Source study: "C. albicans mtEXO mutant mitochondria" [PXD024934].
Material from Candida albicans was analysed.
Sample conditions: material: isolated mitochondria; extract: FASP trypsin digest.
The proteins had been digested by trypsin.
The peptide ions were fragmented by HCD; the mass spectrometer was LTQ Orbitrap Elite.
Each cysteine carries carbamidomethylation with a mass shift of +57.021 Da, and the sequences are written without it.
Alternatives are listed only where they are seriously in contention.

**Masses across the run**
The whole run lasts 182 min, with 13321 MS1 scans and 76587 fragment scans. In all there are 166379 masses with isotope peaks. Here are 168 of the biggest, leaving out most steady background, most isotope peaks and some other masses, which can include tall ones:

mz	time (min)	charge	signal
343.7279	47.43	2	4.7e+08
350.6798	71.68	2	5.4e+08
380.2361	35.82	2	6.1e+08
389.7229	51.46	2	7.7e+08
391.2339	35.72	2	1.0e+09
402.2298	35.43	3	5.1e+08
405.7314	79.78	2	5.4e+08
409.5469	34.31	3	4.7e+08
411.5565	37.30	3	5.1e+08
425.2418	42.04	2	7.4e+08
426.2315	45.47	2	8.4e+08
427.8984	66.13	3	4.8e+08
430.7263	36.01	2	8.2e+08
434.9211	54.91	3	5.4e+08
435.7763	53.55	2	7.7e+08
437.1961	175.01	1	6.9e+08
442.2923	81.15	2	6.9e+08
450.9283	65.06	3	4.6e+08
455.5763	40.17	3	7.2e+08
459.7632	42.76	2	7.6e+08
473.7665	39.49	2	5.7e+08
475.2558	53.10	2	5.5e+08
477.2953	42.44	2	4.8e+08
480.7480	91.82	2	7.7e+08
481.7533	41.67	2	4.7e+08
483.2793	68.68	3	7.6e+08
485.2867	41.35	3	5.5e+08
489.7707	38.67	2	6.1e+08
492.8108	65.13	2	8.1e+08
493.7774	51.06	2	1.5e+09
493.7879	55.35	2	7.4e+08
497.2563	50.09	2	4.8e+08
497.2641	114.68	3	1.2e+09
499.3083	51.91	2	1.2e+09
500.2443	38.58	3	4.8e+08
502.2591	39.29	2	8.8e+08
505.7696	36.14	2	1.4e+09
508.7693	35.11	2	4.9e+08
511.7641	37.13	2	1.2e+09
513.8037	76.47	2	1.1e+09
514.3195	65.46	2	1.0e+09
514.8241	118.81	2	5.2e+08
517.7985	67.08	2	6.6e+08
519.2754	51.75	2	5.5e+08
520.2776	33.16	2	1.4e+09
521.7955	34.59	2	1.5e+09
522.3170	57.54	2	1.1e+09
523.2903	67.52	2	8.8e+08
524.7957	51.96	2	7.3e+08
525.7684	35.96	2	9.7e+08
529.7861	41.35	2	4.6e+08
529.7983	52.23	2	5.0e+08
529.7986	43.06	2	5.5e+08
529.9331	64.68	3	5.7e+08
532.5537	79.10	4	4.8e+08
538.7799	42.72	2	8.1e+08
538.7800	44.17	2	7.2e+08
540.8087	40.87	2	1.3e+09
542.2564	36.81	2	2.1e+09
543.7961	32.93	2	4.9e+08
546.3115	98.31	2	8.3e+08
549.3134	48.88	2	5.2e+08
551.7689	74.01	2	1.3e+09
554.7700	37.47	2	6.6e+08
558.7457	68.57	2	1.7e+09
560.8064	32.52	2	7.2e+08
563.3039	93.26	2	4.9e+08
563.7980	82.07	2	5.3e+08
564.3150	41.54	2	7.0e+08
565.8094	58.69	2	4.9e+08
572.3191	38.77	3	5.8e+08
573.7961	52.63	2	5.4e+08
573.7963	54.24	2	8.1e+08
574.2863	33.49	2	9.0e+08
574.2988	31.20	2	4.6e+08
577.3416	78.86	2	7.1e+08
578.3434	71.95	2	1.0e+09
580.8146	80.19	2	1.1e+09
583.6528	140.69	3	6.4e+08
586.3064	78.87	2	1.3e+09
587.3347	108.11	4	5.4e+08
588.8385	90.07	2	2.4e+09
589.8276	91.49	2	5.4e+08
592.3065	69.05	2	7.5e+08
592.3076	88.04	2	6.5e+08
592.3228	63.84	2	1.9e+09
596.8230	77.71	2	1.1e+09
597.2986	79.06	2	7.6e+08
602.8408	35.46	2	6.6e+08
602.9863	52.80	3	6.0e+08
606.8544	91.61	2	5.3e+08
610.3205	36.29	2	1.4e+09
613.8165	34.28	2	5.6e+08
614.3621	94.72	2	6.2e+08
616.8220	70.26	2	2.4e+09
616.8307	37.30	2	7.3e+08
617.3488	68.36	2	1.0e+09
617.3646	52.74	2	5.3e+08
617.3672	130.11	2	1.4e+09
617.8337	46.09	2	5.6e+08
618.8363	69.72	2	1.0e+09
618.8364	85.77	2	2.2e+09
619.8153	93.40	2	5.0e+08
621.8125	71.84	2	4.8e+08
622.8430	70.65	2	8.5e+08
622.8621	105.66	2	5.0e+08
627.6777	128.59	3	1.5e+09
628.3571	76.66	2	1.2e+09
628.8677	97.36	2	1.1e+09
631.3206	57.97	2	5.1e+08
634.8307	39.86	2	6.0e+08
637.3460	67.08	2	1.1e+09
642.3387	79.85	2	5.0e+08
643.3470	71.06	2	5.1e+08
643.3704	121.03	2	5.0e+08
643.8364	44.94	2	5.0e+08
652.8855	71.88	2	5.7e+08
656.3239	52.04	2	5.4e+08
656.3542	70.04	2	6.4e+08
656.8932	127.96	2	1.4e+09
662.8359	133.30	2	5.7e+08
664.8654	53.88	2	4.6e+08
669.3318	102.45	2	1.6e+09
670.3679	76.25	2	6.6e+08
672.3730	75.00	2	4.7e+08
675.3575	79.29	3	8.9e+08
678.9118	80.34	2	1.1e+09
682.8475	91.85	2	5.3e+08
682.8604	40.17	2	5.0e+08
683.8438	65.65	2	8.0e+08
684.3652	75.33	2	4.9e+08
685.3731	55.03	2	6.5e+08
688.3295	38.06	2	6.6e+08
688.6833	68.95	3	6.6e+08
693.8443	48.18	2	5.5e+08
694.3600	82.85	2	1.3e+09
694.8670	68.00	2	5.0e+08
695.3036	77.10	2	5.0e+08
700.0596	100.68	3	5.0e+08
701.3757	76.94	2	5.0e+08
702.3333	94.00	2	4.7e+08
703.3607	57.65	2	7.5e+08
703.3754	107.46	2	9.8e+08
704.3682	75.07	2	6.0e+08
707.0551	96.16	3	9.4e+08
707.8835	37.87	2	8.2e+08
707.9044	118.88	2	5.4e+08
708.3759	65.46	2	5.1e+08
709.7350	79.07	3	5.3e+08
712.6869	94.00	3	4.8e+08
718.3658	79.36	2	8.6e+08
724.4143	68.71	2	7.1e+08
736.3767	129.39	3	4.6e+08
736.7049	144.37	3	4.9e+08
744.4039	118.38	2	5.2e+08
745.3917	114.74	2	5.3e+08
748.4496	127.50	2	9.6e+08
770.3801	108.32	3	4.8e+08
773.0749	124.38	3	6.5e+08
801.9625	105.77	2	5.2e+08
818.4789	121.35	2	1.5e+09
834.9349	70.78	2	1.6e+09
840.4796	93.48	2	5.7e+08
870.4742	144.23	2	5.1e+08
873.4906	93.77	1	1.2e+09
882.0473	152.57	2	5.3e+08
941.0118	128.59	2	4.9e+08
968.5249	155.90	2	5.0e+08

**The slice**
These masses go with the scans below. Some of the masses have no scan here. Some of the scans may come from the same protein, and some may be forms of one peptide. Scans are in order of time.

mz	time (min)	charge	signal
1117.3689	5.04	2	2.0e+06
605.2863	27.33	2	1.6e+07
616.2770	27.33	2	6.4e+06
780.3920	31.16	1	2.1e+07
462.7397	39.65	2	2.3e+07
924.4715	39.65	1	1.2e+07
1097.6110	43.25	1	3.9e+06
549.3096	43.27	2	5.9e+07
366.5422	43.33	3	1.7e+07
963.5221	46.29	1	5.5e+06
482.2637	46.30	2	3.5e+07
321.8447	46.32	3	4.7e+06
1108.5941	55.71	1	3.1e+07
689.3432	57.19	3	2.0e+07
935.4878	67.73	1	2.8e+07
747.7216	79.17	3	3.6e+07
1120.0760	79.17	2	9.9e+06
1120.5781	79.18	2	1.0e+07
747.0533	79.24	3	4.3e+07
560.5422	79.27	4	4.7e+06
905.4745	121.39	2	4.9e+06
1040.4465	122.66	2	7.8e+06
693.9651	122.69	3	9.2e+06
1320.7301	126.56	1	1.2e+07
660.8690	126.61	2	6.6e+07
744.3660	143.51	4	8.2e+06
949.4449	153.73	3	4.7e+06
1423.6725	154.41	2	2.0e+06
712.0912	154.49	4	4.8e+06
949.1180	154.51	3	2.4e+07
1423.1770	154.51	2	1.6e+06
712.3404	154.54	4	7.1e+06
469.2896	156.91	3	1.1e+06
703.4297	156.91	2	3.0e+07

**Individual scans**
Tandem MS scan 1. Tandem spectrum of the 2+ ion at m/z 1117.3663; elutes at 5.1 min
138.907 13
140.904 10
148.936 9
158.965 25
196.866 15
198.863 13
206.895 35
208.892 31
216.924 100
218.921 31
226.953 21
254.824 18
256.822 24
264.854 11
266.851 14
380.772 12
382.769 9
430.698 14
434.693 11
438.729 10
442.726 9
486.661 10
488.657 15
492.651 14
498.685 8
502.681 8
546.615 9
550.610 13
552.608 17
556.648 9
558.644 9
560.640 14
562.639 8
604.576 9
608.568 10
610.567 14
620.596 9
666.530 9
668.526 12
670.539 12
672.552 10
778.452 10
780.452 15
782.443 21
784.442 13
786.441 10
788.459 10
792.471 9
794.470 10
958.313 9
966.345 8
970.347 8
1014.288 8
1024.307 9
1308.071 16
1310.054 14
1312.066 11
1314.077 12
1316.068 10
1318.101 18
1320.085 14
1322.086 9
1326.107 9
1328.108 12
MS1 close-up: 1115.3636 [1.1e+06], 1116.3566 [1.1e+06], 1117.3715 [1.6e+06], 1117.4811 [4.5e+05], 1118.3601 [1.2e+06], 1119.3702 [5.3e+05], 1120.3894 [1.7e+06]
Likeliest peptide: unknown

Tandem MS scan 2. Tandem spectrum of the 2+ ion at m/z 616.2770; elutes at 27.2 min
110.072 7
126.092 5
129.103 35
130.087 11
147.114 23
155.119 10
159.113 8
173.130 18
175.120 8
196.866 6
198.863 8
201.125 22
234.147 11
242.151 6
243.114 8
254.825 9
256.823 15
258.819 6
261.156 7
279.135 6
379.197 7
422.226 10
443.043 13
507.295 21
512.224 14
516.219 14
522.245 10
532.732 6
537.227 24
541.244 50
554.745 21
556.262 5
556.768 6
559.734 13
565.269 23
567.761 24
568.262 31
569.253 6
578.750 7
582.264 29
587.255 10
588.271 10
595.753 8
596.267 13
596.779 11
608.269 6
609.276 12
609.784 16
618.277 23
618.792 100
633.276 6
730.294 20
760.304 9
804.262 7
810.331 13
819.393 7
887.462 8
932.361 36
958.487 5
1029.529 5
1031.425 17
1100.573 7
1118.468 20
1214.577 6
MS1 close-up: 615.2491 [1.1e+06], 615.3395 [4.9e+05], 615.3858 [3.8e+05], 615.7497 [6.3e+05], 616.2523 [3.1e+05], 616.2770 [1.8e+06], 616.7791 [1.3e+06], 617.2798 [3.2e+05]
Likeliest peptide: LSVGDSNDTSSK and a sodium ion in place of a proton (+21.982 Da), position not fixed by the fragments
P(correct): 0.90
Peak identities: [(129.103, "y1-H2O"), (130.087, "y1-NH3"), (147.114, "y1"), (173.130, "a2"), (201.125, "b2"), (234.147, "y2"), (422.226, "y4"), (516.219, "y10 2+"), (559.734, "y11 2+"), (810.331, "b8"), (932.361, "y9"), (1031.425, "y10"), (1118.468, "y11")]

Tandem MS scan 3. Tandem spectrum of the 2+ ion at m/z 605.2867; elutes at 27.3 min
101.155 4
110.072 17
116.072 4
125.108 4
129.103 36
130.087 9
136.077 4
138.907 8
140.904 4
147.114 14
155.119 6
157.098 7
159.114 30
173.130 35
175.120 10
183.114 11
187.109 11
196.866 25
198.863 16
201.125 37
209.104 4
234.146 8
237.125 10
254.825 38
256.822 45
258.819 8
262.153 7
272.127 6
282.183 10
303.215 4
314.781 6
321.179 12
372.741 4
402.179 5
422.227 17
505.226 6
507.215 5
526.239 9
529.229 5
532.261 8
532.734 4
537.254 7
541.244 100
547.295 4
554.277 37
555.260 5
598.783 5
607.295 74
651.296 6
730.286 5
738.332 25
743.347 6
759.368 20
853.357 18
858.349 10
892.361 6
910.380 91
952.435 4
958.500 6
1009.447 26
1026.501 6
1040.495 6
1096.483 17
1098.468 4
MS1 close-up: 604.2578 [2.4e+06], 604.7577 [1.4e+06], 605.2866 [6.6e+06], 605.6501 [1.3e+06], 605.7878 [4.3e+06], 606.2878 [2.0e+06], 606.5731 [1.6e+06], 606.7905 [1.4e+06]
Against scan 2, this peptide measures about 21.98 Da lighter. Recurring here: scan 2's b2, y1, y2 and y4. Shifted by that mass, divided by the ion's charge: that scan's y9 to 910.380, y10 to 1009.447, y10 2+ to 505.226, y11 to 1096.483.
Likeliest peptide: LSVGDSNDTSSK
P(correct): 0.99
Peak identities: [(129.103, "y1-H2O"), (130.087, "y1-NH3"), (147.114, "y1"), (173.130, "a2"), (183.114, "b2-H2O"), (201.125, "b2"), (234.146, "y2"), (272.127, "internal VGD"), (282.183, "b3-H2O"), (321.179, "y3"), (422.227, "y4"), (505.226, "y10 2+"), (537.254, "y5"), (651.296, "y6"), (738.332, "y7"), (853.357, "y8"), (892.361, "y9-H2O"), (910.380, "y9"), (1009.447, "y10"), (1096.483, "y11")]

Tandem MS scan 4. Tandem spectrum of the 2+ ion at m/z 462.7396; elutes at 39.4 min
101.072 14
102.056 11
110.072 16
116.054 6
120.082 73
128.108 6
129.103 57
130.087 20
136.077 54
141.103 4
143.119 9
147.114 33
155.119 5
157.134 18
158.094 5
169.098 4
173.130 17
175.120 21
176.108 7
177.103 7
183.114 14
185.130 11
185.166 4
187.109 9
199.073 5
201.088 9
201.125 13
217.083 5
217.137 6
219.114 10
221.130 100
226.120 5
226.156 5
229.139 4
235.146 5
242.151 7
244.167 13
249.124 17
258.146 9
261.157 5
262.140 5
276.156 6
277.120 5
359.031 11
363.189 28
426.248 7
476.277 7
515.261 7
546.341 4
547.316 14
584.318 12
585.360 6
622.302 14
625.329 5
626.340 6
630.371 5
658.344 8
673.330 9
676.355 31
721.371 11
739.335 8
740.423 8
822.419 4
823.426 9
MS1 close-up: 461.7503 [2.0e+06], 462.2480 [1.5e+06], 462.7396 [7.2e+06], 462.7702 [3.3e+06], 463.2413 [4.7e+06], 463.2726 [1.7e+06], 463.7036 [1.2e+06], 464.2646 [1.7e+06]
Likeliest peptide: TFEAISEK
P(correct): 0.99
Peak identities: [(102.056, "immonium E"), (120.082, "immonium F"), (129.103, "y1-H2O"), (130.087, "y1-NH3"), (147.114, "y1"), (157.134, "internal AI-CO"), (173.130, "internal IS-CO"), (183.114, "internal IS-H2O"), (185.130, "internal AI"), (199.073, "internal SE-H2O"), (201.088, "internal EA"), (201.125, "internal IS"), (217.083, "internal SE"), (221.130, "a2"), (249.124, "b2"), (258.146, "y2-H2O"), (276.156, "y2"), (277.120, "internal FE"), (363.189, "y3"), (476.277, "y4"), (547.316, "y5"), (658.344, "y6-H2O"), (676.355, "y6"), (823.426, "y7")]

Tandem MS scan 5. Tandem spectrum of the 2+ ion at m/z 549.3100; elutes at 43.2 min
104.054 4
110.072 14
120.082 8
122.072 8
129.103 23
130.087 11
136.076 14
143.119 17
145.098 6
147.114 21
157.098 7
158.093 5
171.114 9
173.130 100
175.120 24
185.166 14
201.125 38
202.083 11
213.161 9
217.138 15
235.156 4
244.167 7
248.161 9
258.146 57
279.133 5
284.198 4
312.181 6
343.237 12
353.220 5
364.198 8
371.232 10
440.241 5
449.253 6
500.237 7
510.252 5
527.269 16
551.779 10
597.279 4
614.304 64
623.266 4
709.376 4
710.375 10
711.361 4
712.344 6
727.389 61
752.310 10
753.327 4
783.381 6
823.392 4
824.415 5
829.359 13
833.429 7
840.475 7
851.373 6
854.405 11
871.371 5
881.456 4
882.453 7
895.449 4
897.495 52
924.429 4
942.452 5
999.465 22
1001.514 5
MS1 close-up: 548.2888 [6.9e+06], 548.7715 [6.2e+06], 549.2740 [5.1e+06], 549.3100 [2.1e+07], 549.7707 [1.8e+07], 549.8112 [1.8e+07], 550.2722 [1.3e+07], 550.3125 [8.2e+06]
Likeliest peptide: SLGLLSSQHR
P(correct): 0.99
Peak identities: [(110.072, "immonium H"), (143.119, "internal LG-CO"), (158.093, "y1-NH3"), (171.114, "internal LG"), (173.130, "a2"), (175.120, "y1"), (201.125, "b2"), (258.146, "b3"), (284.198, "internal LGL"), (312.181, "y2"), (343.237, "a4"), (353.220, "b4-H2O"), (364.198, "y6 2+"), (371.232, "b4"), (440.241, "y3"), (449.253, "y8 2+"), (527.269, "y4"), (597.279, "y5-NH3"), (614.304, "y5"), (709.376, "y6-H2O"), (727.389, "y6"), (840.475, "y7"), (897.495, "y8")]

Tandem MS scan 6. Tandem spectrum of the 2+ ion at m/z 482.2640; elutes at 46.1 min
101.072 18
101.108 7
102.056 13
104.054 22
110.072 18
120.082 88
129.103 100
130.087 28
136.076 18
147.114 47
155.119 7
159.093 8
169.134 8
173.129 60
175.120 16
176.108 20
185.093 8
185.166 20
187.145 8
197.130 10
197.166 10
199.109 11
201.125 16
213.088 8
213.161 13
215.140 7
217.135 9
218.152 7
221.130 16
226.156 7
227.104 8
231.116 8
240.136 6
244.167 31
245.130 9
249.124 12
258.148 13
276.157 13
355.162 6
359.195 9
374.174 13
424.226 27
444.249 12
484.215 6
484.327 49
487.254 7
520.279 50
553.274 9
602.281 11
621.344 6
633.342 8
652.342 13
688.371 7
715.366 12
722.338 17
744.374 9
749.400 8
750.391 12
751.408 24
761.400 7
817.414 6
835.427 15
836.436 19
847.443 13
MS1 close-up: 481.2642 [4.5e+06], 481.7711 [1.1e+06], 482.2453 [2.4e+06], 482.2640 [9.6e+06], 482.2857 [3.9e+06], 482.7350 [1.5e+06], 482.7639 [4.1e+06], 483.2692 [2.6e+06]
Likeliest peptide: KLSDPFEK
P(correct): 0.99
Peak identities: [(101.108, "a1"), (102.056, "immonium E"), (120.082, "immonium F"), (129.103, "y1-H2O"), (130.087, "y1-NH3"), (147.114, "y1"), (258.148, "y2-H2O"), (276.157, "y2"), (374.174, "internal PFE"), (444.249, "b4"), (520.279, "y4"), (688.371, "b6"), (722.338, "y6"), (817.414, "b7"), (835.427, "y7")]

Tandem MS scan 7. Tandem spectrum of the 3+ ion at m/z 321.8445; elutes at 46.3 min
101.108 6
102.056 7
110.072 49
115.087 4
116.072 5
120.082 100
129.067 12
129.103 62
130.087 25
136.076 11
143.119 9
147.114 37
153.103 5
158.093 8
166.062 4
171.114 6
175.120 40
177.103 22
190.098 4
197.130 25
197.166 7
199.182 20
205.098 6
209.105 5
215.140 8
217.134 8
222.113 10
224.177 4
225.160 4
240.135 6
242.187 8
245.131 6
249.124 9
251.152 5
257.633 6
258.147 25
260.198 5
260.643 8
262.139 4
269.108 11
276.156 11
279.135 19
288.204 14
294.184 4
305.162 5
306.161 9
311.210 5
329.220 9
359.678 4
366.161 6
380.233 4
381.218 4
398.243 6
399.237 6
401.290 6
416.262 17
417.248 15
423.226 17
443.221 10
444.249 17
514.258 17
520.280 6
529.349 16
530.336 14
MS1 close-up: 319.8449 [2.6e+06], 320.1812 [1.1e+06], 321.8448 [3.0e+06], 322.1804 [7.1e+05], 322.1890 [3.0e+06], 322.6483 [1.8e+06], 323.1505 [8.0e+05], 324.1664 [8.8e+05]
Same neutral mass as scan 6, in a different charge state and at about the same time. Shared peaks include that scan's b4, y1, y2 and y4.
Likeliest peptide: KLSDPFEK
P(correct): 0.99
Peak identities: [(101.108, "a1"), (102.056, "immonium E"), (120.082, "immonium F"), (129.103, "y1-H2O"), (130.087, "y1-NH3"), (147.114, "y1"), (224.177, "b2-H2O"), (225.160, "b2-NH3"), (242.187, "b2"), (258.147, "y2-H2O"), (260.643, "y4 2+"), (276.156, "y2"), (311.210, "b3-H2O"), (329.220, "b3"), (423.226, "y3"), (444.249, "b4"), (520.280, "y4")]

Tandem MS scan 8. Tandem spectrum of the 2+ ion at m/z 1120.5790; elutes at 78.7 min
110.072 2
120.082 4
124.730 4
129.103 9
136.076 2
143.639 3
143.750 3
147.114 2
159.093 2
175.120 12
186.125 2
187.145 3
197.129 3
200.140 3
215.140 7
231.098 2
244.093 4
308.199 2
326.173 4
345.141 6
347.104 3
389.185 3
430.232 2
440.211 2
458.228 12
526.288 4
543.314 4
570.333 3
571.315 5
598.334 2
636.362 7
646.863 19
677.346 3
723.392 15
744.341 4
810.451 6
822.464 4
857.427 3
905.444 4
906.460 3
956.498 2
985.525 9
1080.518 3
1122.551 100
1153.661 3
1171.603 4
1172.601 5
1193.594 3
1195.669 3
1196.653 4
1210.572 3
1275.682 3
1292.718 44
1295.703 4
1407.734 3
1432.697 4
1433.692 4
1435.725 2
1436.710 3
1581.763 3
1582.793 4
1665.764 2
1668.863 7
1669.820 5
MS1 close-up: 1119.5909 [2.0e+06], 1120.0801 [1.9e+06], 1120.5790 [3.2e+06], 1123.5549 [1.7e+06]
Likeliest peptide: ITENISSSDPPIYVSPNLHR with an M+1 precursor
P(correct): 0.99
Peak identities: [(110.072, "immonium H"), (136.076, "immonium Y"), (175.120, "y1"), (187.145, "a2"), (197.129, "b2-H2O"), (215.140, "b2"), (231.098, "internal TE"), (244.093, "internal EN"), (308.199, "internal PPI"), (326.173, "b3-H2O"), (345.141, "internal TEN"), (430.232, "a4"), (440.211, "b4-H2O"), (458.228, "b4"), (543.314, "a5"), (570.333, "internal PPIYV"), (571.315, "b5"), (598.334, "y10 2+"), (636.362, "y5"), (646.863, "y11 2+"), (723.392, "y6"), (822.464, "y7"), (985.525, "y8"), (1195.669, "y10"), (1275.682, "y11-NH3"), (1292.718, "y11"), (1407.734, "y12"), (1668.863, "y15")]

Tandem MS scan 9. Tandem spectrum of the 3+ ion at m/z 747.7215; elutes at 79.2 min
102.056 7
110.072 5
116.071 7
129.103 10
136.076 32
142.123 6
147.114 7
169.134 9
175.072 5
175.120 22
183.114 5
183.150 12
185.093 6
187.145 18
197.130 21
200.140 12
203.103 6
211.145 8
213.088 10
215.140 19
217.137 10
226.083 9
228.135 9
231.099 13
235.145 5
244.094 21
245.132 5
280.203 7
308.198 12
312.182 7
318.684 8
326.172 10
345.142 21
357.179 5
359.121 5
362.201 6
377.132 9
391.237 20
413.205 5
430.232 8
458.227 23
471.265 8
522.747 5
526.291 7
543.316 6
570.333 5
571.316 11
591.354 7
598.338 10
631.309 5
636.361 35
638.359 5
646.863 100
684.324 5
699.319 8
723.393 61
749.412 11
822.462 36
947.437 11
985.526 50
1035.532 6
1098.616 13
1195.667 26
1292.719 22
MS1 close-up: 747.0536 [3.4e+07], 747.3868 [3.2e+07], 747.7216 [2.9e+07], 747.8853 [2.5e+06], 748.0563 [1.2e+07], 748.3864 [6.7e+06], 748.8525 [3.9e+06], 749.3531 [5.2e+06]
Likeliest peptide: ITENISSSDPPIYVSPNLHR with an M+2 precursor
P(correct): 0.99
Peak identities: [(102.056, "immonium E"), (110.072, "immonium H"), (136.076, "immonium Y"), (175.072, "internal SS"), (175.120, "y1"), (183.150, "internal PI-CO"), (185.093, "internal SP"), (187.145, "a2"), (197.130, "b2-H2O"), (200.140, "internal NI-CO"), (203.103, "internal TE-CO"), (211.145, "internal PI"), (213.088, "internal DP"), (215.140, "b2"), (226.083, "internal EN-H2O"), (228.135, "internal NI"), (231.099, "internal TE"), (244.094, "internal EN"), (308.198, "internal PPI"), (312.182, "y2"), (318.684, "y5 2+"), (326.172, "b3-H2O"), (345.142, "internal TEN"), (357.179, "internal ENI"), (362.201, "y6 2+"), (377.132, "internal SSSD"), (430.232, "a4"), (458.227, "b4"), (471.265, "internal PPIY"), (543.316, "a5"), (570.333, "internal PPIYV"), (571.316, "b5"), (598.338, "y10 2+"), (636.361, "y5"), (646.863, "y11 2+"), (723.393, "y6"), (822.462, "y7"), (947.437, "b9"), (985.526, "y8"), (1098.616, "y9"), (1195.667, "y10"), (1292.719, "y11")]

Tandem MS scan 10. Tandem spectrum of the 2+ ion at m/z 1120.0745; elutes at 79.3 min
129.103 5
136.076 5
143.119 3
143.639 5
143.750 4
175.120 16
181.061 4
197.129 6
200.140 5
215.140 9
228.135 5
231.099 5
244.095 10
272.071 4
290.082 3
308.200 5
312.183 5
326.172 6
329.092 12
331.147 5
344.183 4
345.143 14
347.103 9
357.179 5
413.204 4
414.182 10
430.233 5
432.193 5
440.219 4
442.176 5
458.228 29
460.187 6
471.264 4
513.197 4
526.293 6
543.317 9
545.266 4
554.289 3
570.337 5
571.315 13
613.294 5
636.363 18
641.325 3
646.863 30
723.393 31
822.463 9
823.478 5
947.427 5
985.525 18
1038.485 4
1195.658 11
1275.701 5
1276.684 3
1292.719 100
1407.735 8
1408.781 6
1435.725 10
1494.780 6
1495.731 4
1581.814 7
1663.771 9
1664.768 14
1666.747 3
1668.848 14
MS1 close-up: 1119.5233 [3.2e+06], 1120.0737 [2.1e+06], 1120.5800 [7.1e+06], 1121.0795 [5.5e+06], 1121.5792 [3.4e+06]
Likeliest peptide: ITENISSSDPPIYVSPNLHR
P(correct): 0.99
Peak identities: [(136.076, "immonium Y"), (175.120, "y1"), (197.129, "b2-H2O"), (200.140, "internal NI-CO"), (215.140, "b2"), (228.135, "internal NI"), (231.099, "internal TE"), (244.095, "internal EN"), (308.200, "internal PPI"), (312.183, "y2"), (326.172, "b3-H2O"), (344.183, "b3"), (345.143, "internal TEN"), (357.179, "internal ENI"), (430.233, "a4"), (440.219, "b4-H2O"), (458.228, "b4"), (471.264, "internal PPIY"), (543.317, "a5"), (554.289, "b5-NH3"), (571.315, "b5"), (636.363, "y5"), (641.325, "b6-NH3"), (646.863, "y11 2+"), (723.393, "y6"), (822.463, "y7"), (985.525, "y8"), (1195.658, "y10"), (1275.701, "y11-NH3"), (1292.719, "y11"), (1407.735, "y12"), (1494.780, "y13"), (1581.814, "y14"), (1668.848, "y15")]
Apparently also in the isolation window: ECGILPADNDITNNQAAYEK (2+, m/z 1118.52): b2 290.082, b3 347.103, b4 460.187, y9 1038.485, y15 1663.771

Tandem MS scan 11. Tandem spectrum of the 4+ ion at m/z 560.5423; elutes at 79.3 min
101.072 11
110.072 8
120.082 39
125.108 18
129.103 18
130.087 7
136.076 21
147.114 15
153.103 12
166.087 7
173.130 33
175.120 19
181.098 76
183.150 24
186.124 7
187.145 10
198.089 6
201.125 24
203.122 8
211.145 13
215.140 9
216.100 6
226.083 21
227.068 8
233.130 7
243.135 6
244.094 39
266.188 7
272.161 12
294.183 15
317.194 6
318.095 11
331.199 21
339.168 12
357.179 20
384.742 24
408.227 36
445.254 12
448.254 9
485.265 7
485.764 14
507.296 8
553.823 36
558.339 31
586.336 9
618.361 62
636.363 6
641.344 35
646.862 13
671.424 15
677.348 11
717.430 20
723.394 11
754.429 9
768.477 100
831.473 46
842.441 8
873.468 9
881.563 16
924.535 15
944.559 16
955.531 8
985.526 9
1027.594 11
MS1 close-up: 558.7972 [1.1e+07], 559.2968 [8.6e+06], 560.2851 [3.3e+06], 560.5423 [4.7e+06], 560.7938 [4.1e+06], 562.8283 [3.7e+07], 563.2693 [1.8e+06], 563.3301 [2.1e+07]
Same neutral mass as scan 10, in a different charge state and at about the same time. The peaks in common include scan 10's b2, y1, y5, y6, y8 and y11 2+.
Likeliest peptide: ITENISSSDPPIYVSPNLHR
P(correct): 0.90
Peak identities: [(110.072, "immonium H"), (136.076, "immonium Y"), (175.120, "y1"), (187.145, "a2"), (215.140, "b2"), (636.363, "y5"), (646.862, "y11 2+"), (723.394, "y6"), (985.526, "y8")]

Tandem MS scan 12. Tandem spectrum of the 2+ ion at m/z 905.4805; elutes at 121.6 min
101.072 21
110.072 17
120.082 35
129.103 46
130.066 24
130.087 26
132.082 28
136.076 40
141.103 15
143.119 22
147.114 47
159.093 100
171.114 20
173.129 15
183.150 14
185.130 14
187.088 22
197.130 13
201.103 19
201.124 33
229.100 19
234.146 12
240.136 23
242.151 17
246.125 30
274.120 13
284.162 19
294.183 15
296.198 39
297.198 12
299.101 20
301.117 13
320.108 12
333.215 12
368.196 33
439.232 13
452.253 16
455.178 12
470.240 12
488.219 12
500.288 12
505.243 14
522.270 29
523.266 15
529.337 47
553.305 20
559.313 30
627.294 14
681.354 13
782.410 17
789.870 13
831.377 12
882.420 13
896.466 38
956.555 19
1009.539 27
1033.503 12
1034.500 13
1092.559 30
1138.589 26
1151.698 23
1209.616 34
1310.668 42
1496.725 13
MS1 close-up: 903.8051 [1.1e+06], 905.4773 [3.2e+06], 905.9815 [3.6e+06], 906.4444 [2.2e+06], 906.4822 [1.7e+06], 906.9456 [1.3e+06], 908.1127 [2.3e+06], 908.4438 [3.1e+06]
Likeliest peptide: LSIWTAELNTQTSAFK
P(correct): 0.99
Peak identities: [(101.072, "immonium Q"), (120.082, "immonium F"), (129.103, "y1-H2O"), (130.087, "y1-NH3"), (147.114, "y1"), (159.093, "immonium W"), (173.129, "a2"), (201.124, "b2"), (294.183, "y2"), (296.198, "b3-H2O"), (452.253, "y4"), (488.219, "internal WTAE"), (500.288, "b4"), (553.305, "y5"), (681.354, "y6"), (782.410, "y7"), (896.466, "precursor-H2O 2+"), (1009.539, "y9"), (1138.589, "y10"), (1209.616, "y11"), (1310.668, "y12")]

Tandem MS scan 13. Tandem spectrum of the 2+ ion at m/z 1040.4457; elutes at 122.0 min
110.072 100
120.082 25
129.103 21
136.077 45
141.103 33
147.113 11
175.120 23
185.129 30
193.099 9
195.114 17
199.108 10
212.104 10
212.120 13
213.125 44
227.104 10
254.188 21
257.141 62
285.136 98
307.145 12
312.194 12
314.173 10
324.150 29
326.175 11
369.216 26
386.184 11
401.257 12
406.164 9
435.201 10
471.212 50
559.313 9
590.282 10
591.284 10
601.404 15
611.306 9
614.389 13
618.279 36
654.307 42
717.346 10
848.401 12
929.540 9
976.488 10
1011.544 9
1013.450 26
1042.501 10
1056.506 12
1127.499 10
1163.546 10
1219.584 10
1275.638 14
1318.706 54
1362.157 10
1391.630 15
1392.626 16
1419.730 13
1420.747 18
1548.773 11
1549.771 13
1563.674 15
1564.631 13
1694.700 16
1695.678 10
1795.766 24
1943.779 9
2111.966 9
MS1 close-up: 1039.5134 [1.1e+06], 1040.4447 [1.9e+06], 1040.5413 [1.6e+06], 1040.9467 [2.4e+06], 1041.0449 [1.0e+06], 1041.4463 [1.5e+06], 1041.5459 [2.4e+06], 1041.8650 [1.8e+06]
Likeliest peptide: HFTMGDTYNPFDFSMNR
P(correct): 0.99
Peak identities: [(110.072, "immonium H"), (120.082, "immonium F"), (136.077, "immonium Y"), (175.120, "y1"), (257.141, "a2"), (285.136, "b2"), (386.184, "b3"), (654.307, "y5"), (1013.450, "y8"), (1127.499, "y9"), (1563.674, "y13"), (1694.700, "y14"), (1795.766, "y15")]

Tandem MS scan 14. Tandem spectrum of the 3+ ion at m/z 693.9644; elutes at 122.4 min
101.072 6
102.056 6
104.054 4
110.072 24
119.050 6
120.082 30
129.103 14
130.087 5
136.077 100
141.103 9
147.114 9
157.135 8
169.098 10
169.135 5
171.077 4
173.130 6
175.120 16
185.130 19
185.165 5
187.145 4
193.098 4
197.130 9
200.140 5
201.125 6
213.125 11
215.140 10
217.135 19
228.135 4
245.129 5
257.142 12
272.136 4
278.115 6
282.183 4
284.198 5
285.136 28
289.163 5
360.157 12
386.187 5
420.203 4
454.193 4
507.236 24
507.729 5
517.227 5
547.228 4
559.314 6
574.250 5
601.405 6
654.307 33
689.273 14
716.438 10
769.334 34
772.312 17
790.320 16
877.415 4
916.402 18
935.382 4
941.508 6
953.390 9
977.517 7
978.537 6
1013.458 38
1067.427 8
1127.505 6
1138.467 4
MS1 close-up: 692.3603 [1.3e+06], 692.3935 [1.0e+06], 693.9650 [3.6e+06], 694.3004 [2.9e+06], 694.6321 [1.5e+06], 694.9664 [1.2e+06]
Same neutral mass as scan 13, in a different charge state and at about the same time. The peaks in common include that scan's b2, b3, y1, y5, y8 and y9.
Likeliest peptide: HFTMGDTYNPFDFSMNR
P(correct): 0.99
Peak identities: [(104.054, "immonium M"), (110.072, "immonium H"), (120.082, "immonium F"), (136.077, "immonium Y"), (175.120, "y1"), (217.135, "internal PF-CO"), (245.129, "internal PF"), (257.142, "a2"), (272.136, "y2-NH3"), (278.115, "internal YN"), (285.136, "b2"), (289.163, "y2"), (360.157, "internal PFD"), (386.187, "b3"), (420.203, "y3"), (507.236, "y4"), (517.227, "b4"), (574.250, "b5"), (654.307, "y5"), (689.273, "b6"), (769.334, "y6"), (772.312, "b7-H2O"), (790.320, "b7"), (916.402, "y7"), (935.382, "b8-H2O"), (953.390, "b8"), (1013.458, "y8"), (1067.427, "b9"), (1127.505, "y9")]

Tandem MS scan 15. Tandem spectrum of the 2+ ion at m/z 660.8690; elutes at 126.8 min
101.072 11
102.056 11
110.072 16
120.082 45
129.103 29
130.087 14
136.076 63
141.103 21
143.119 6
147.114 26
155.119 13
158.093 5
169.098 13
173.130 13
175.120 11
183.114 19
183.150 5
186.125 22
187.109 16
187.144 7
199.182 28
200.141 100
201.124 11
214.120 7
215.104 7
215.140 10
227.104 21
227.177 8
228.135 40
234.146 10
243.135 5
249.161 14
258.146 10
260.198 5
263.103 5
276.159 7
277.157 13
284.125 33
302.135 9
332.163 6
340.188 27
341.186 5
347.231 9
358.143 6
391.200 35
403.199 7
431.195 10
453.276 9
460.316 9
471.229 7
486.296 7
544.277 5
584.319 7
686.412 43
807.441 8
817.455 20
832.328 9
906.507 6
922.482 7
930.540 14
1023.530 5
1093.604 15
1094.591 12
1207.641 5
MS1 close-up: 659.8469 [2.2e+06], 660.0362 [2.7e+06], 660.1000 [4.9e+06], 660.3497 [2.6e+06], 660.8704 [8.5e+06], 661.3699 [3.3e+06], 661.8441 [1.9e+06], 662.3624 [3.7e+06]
Likeliest peptide: NLYLMPEILSK
P(correct): 0.99
Peak identities: [(102.056, "immonium E"), (129.103, "y1-H2O"), (130.087, "y1-NH3"), (136.076, "immonium Y"), (147.114, "y1"), (200.141, "a2"), (228.135, "b2"), (234.146, "y2"), (340.188, "internal PEI"), (347.231, "y3"), (358.143, "internal MPE"), (391.200, "b3"), (453.276, "internal PEIL"), (460.316, "y4"), (471.229, "internal LMPE"), (686.412, "y6"), (817.455, "y7"), (930.540, "y8"), (1093.604, "y9")]

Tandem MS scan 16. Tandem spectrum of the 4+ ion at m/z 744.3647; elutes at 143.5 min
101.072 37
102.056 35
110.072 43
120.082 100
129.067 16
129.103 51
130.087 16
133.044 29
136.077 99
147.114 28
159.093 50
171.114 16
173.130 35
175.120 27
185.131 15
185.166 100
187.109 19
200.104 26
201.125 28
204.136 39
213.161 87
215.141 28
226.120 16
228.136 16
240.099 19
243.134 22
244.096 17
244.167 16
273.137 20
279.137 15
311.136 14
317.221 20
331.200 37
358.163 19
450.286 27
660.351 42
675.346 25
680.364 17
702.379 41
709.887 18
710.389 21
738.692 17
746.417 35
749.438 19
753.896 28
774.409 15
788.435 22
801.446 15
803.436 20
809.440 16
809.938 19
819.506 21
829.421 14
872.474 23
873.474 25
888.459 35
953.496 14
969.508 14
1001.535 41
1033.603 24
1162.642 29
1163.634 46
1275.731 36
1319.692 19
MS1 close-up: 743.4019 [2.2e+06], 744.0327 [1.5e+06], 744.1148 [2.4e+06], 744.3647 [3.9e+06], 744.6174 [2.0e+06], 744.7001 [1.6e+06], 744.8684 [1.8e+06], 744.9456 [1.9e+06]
Likeliest peptide: NWGNDVDQGLEQAQVGVYQAVHDFRK with an M+1 precursor
P(correct): 0.75
Other contenders: NWGN[Deamidated]DVDQGLEQAQVGVYQAVHDFRK - 0.05; N[Deamidated]WGNDVDQGLEQAQVGVYQAVHDFRK - 0.05
The extra dalton could be deamidation or an isotope peak.
Peak identities for the leading candidate: [(101.072, "immonium Q"), (102.056, "immonium E"), (110.072, "immonium H"), (120.082, "immonium F"), (129.103, "y1-H2O"), (130.087, "y1-NH3"), (136.077, "immonium Y"), (147.114, "y1"), (159.093, "immonium W"), (273.137, "a2"), (450.286, "y3"), (660.351, "y11 2+"), (702.379, "y5"), (709.887, "y12 2+"), (710.389, "y12 2+ 13C"), (801.446, "y6"), (809.440, "y14 2+"), (809.938, "y14 2+ 13C"), (872.474, "y7"), (873.474, "y15 2+"), (1319.692, "y11")]

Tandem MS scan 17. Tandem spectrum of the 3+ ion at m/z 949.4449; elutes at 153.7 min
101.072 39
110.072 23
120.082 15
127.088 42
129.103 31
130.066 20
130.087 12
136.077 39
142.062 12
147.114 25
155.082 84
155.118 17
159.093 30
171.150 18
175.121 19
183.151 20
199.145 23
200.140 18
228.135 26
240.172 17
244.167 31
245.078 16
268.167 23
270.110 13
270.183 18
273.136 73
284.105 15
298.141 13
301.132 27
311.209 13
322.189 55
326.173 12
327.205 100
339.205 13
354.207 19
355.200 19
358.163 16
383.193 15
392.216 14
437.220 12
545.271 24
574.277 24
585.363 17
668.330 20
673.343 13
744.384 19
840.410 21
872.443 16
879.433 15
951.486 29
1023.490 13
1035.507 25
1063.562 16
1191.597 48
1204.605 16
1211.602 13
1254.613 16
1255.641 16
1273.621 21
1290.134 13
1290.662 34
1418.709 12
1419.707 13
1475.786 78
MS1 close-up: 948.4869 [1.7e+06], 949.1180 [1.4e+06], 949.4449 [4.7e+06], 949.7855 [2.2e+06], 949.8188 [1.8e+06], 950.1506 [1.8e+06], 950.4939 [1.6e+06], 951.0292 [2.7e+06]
Likeliest peptide: NWGN[Deamidated]DVDQGLEQAQVGVYQAVHDFR
P(correct): 0.50
Other contenders: NWGNDVDQGLEQAQ[Deamidated]VGVYQAVHDFR - 0.30; NWGNDVDQ[Deamidated]GLEQAQVGVYQAVHDFR - 0.10; NWGNDVDQGLEQ[Deamidated]AQVGVYQAVHDFR - 0.10
The peaks do not settle the modification site.
Peak identities for the leading candidate: [(101.072, "immonium Q"), (110.072, "immonium H"), (120.082, "immonium F"), (136.077, "immonium Y"), (159.093, "immonium W"), (175.121, "y1"), (273.136, "a2"), (284.105, "b2-NH3"), (301.132, "b2"), (322.189, "y2"), (437.220, "y3"), (574.277, "y4"), (673.343, "y5"), (744.384, "y6"), (872.443, "y7"), (1035.507, "y8"), (1191.597, "y10"), (1273.621, "y23 2+"), (1290.662, "y11"), (1418.709, "y12"), (1419.707, "y12 13C")]

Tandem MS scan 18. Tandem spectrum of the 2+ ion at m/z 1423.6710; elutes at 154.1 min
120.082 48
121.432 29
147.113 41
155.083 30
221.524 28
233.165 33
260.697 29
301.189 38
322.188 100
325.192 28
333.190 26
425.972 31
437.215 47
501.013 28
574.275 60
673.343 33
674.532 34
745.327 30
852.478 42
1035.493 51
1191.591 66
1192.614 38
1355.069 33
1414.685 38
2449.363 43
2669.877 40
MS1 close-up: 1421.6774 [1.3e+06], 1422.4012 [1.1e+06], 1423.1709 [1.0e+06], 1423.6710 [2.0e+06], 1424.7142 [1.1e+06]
Likeliest peptide: NWGNDVDQGLEQAQVGVYQAVHDFR with an M+1 precursor
P(correct): 0.30
Other contenders: NWGN[Deamidated]DVDQGLEQAQVGVYQAVHDFR - 0.25; N[Deamidated]WGNDVDQGLEQAQVGVYQAVHDFR - 0.15; NWGNDVDQ[Deamidated]GLEQAQVGVYQAVHDFR - 0.05
The extra dalton could be deamidation or an isotope peak.
Peak identities for the leading candidate: [(120.082, "immonium F"), (322.188, "y2"), (437.215, "y3"), (574.275, "y4"), (673.343, "y5"), (1035.493, "y8"), (1191.591, "y10")]

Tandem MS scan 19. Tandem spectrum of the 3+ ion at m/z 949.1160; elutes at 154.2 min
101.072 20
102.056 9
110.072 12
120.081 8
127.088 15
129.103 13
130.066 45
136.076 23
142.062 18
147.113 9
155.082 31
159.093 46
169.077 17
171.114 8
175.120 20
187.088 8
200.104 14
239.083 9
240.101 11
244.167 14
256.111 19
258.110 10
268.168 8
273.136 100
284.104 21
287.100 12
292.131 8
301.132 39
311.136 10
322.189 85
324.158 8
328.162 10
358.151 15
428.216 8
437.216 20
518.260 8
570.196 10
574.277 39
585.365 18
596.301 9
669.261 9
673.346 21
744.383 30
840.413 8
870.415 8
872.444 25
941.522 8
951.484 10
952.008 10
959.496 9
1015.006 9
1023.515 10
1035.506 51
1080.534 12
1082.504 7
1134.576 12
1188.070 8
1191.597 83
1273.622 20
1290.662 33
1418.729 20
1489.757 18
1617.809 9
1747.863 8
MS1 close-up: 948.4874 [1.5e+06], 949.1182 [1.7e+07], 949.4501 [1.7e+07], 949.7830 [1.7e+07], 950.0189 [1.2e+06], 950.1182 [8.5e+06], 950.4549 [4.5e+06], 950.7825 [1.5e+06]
Likeliest peptide: NWGNDVDQGLEQAQVGVYQAVHDFR
P(correct): 0.99
Peak identities: [(101.072, "immonium Q"), (102.056, "immonium E"), (110.072, "immonium H"), (120.081, "immonium F"), (136.076, "immonium Y"), (159.093, "immonium W"), (171.114, "internal GL"), (175.120, "y1"), (200.104, "internal QA"), (240.101, "internal EQ-H2O"), (258.110, "internal EQ"), (273.136, "a2"), (284.104, "b2-NH3"), (287.100, "internal GND"), (292.131, "internal YQ"), (301.132, "b2"), (322.189, "y2"), (328.162, "internal QAQ"), (358.151, "b3"), (428.216, "y7-NH3 2+"), (437.216, "y3"), (518.260, "y8 2+"), (570.196, "b5-NH3"), (574.277, "y4"), (596.301, "y10 2+"), (669.261, "b6-NH3"), (673.346, "y5"), (744.383, "y6"), (872.444, "y7"), (1035.506, "y8"), (1080.534, "y19 2+"), (1134.576, "y9"), (1191.597, "y10"), (1290.662, "y11"), (1418.729, "y12"), (1489.757, "y13"), (1617.809, "y14")]

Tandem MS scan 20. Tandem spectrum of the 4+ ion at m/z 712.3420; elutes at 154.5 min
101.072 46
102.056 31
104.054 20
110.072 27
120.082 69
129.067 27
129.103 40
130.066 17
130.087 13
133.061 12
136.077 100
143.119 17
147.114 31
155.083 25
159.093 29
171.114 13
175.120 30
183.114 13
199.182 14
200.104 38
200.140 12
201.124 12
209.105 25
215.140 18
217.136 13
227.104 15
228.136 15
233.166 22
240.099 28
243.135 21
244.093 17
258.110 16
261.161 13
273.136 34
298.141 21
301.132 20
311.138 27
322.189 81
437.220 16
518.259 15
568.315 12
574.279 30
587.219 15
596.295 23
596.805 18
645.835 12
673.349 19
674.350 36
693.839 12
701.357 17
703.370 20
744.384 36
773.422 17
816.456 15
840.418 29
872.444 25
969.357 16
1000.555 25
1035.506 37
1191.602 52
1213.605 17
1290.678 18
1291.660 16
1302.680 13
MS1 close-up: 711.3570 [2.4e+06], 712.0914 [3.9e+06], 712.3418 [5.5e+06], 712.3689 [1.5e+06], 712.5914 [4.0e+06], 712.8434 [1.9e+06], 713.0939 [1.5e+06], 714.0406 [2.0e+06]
Likeliest peptide: NWGNDVDQGLEQAQVGVYQAVHDFR with an M+1 precursor
P(correct): 0.98
Peak identities: [(101.072, "immonium Q"), (102.056, "immonium E"), (110.072, "immonium H"), (120.082, "immonium F"), (136.077, "immonium Y"), (143.119, "internal GL-CO"), (159.093, "immonium W"), (171.114, "internal GL"), (175.120, "y1"), (200.104, "internal QA"), (200.140, "internal QV-CO"), (215.140, "internal LE-CO"), (228.136, "internal QV"), (240.099, "internal EQ-H2O"), (243.135, "internal LE"), (244.093, "internal DQ"), (258.110, "internal EQ"), (273.136, "a2"), (301.132, "b2"), (322.189, "y2"), (437.220, "y3"), (518.259, "y8 2+"), (574.279, "y4"), (587.219, "b5"), (596.295, "y10 2+"), (645.835, "y11 2+"), (673.349, "y5"), (674.350, "y5 13C"), (701.357, "y12-NH3 2+"), (744.384, "y6"), (872.444, "y7"), (1035.506, "y8"), (1191.602, "y10"), (1290.678, "y11")]

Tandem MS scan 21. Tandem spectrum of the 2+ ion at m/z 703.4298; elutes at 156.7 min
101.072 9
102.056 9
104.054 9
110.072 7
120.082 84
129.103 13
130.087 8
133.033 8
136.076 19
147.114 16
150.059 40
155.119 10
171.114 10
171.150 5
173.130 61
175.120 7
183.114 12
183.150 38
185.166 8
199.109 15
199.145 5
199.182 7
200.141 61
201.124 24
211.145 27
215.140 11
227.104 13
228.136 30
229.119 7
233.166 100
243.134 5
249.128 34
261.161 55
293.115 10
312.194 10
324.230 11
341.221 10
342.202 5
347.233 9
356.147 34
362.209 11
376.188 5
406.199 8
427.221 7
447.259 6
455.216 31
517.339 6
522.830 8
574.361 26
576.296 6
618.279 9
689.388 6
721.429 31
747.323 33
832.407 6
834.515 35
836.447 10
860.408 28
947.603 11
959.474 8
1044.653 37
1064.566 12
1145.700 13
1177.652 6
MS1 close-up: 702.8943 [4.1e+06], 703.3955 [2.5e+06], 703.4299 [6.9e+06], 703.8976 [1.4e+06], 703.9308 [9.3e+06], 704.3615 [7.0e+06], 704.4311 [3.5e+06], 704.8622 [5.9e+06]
Likeliest peptide: FITPILFGGLSLK
P(correct): 0.99
Peak identities: [(120.082, "immonium F"), (129.103, "y1-H2O"), (130.087, "y1-NH3"), (147.114, "y1"), (228.136, "internal GGL"), (233.166, "a2"), (261.161, "b2"), (312.194, "internal ITP"), (324.230, "internal PIL"), (347.233, "y3"), (362.209, "b3"), (517.339, "y5"), (522.830, "y10 2+"), (574.361, "y6"), (721.429, "y7"), (834.515, "y8"), (947.603, "y9"), (1044.653, "y10"), (1145.700, "y11")]

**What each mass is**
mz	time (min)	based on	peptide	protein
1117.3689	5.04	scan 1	not assigned	-
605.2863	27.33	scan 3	LSVGDSNDTSSK	Small ribosomal subunit protein bS18m (Q59KY7)
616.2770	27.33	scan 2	LSVGDSNDTSSK with a sodium ion in place of a proton (+21.982 Da) (unlocalised)	Small ribosomal subunit protein bS18m (Q59KY7)
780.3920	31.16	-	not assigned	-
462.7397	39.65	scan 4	TFEAISEK	MICOS complex subunit (A0A1D8PF88)
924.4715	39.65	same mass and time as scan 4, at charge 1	TFEAISEK	MICOS complex subunit (A0A1D8PF88)
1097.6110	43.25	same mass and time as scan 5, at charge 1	SLGLLSSQHR	Small ribosomal subunit protein bS18m (Q59KY7)
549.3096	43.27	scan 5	SLGLLSSQHR	Small ribosomal subunit protein bS18m (Q59KY7)
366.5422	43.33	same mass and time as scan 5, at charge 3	SLGLLSSQHR	Small ribosomal subunit protein bS18m (Q59KY7)
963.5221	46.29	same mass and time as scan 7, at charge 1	KLSDPFEK	Small ribosomal subunit protein bS18m (Q59KY7)
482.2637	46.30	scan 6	KLSDPFEK	Small ribosomal subunit protein bS18m (Q59KY7)
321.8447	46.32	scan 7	KLSDPFEK	Small ribosomal subunit protein bS18m (Q59KY7)
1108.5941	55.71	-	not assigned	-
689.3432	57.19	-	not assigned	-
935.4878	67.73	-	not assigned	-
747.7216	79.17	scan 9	ITENISSSDPPIYVSPNLHR with an M+2 precursor	Small ribosomal subunit protein bS18m (Q59KY7)
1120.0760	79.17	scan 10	ITENISSSDPPIYVSPNLHR	Small ribosomal subunit protein bS18m (Q59KY7)
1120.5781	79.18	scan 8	ITENISSSDPPIYVSPNLHR with an M+1 precursor	Small ribosomal subunit protein bS18m (Q59KY7)
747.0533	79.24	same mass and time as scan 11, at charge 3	ITENISSSDPPIYVSPNLHR	Small ribosomal subunit protein bS18m (Q59KY7)
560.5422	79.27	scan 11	ITENISSSDPPIYVSPNLHR	Small ribosomal subunit protein bS18m (Q59KY7)
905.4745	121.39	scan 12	LSIWTAELNTQTSAFK	MICOS complex subunit (A0A1D8PF88)
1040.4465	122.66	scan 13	HFTMGDTYNPFDFSMNR	Small ribosomal subunit protein bS18m (Q59KY7)
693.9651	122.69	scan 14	HFTMGDTYNPFDFSMNR	Small ribosomal subunit protein bS18m (Q59KY7)
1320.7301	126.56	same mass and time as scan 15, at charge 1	NLYLMPEILSK	Small ribosomal subunit protein bS18m (Q59KY7)
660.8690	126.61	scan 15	NLYLMPEILSK	Small ribosomal subunit protein bS18m (Q59KY7)
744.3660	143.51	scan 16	NWGNDVDQGLEQAQVGVYQAVHDFRK with an M+1 precursor (uncertain)	MICOS complex subunit (A0A1D8PF88)
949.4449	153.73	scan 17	NWGN[Deamidated]DVDQGLEQAQVGVYQAVHDFR (site uncertain)	MICOS complex subunit (A0A1D8PF88)
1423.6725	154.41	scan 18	NWGNDVDQGLEQAQVGVYQAVHDFR with an M+1 precursor (only a guess)	MICOS complex subunit (A0A1D8PF88), if the peptide is right
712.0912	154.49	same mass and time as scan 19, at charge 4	NWGNDVDQGLEQAQVGVYQAVHDFR	MICOS complex subunit (A0A1D8PF88)
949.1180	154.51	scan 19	NWGNDVDQGLEQAQVGVYQAVHDFR	MICOS complex subunit (A0A1D8PF88)
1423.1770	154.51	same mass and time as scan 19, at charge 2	NWGNDVDQGLEQAQVGVYQAVHDFR	MICOS complex subunit (A0A1D8PF88)
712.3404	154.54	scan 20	NWGNDVDQGLEQAQVGVYQAVHDFR with an M+1 precursor	MICOS complex subunit (A0A1D8PF88)
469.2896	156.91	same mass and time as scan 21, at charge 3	FITPILFGGLSLK	MICOS complex subunit (A0A1D8PF88)
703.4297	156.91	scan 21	FITPILFGGLSLK	MICOS complex subunit (A0A1D8PF88)

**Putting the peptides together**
- Scans 2, 3, 5, 6, 7, 8, 9, 10, 11, 13, 14 and 15: 6 peptides of Small ribosomal subunit protein bS18m (CAALFM_C104370CA, Q59KY7). These scans cover residues 32-43, 76-112, 124-131, 138-148 and 181-190 of its 200 residues.
- Scans 4, 12, 16, 17, 19, 20 and 21: 5 peptides of MICOS complex subunit (CAALFM_C111760CA, A0A1D8PF88). These scans cover residues 66-81, 126-138, 144-151 and 176-201 of its 208 residues. Scan 18 may belong here too.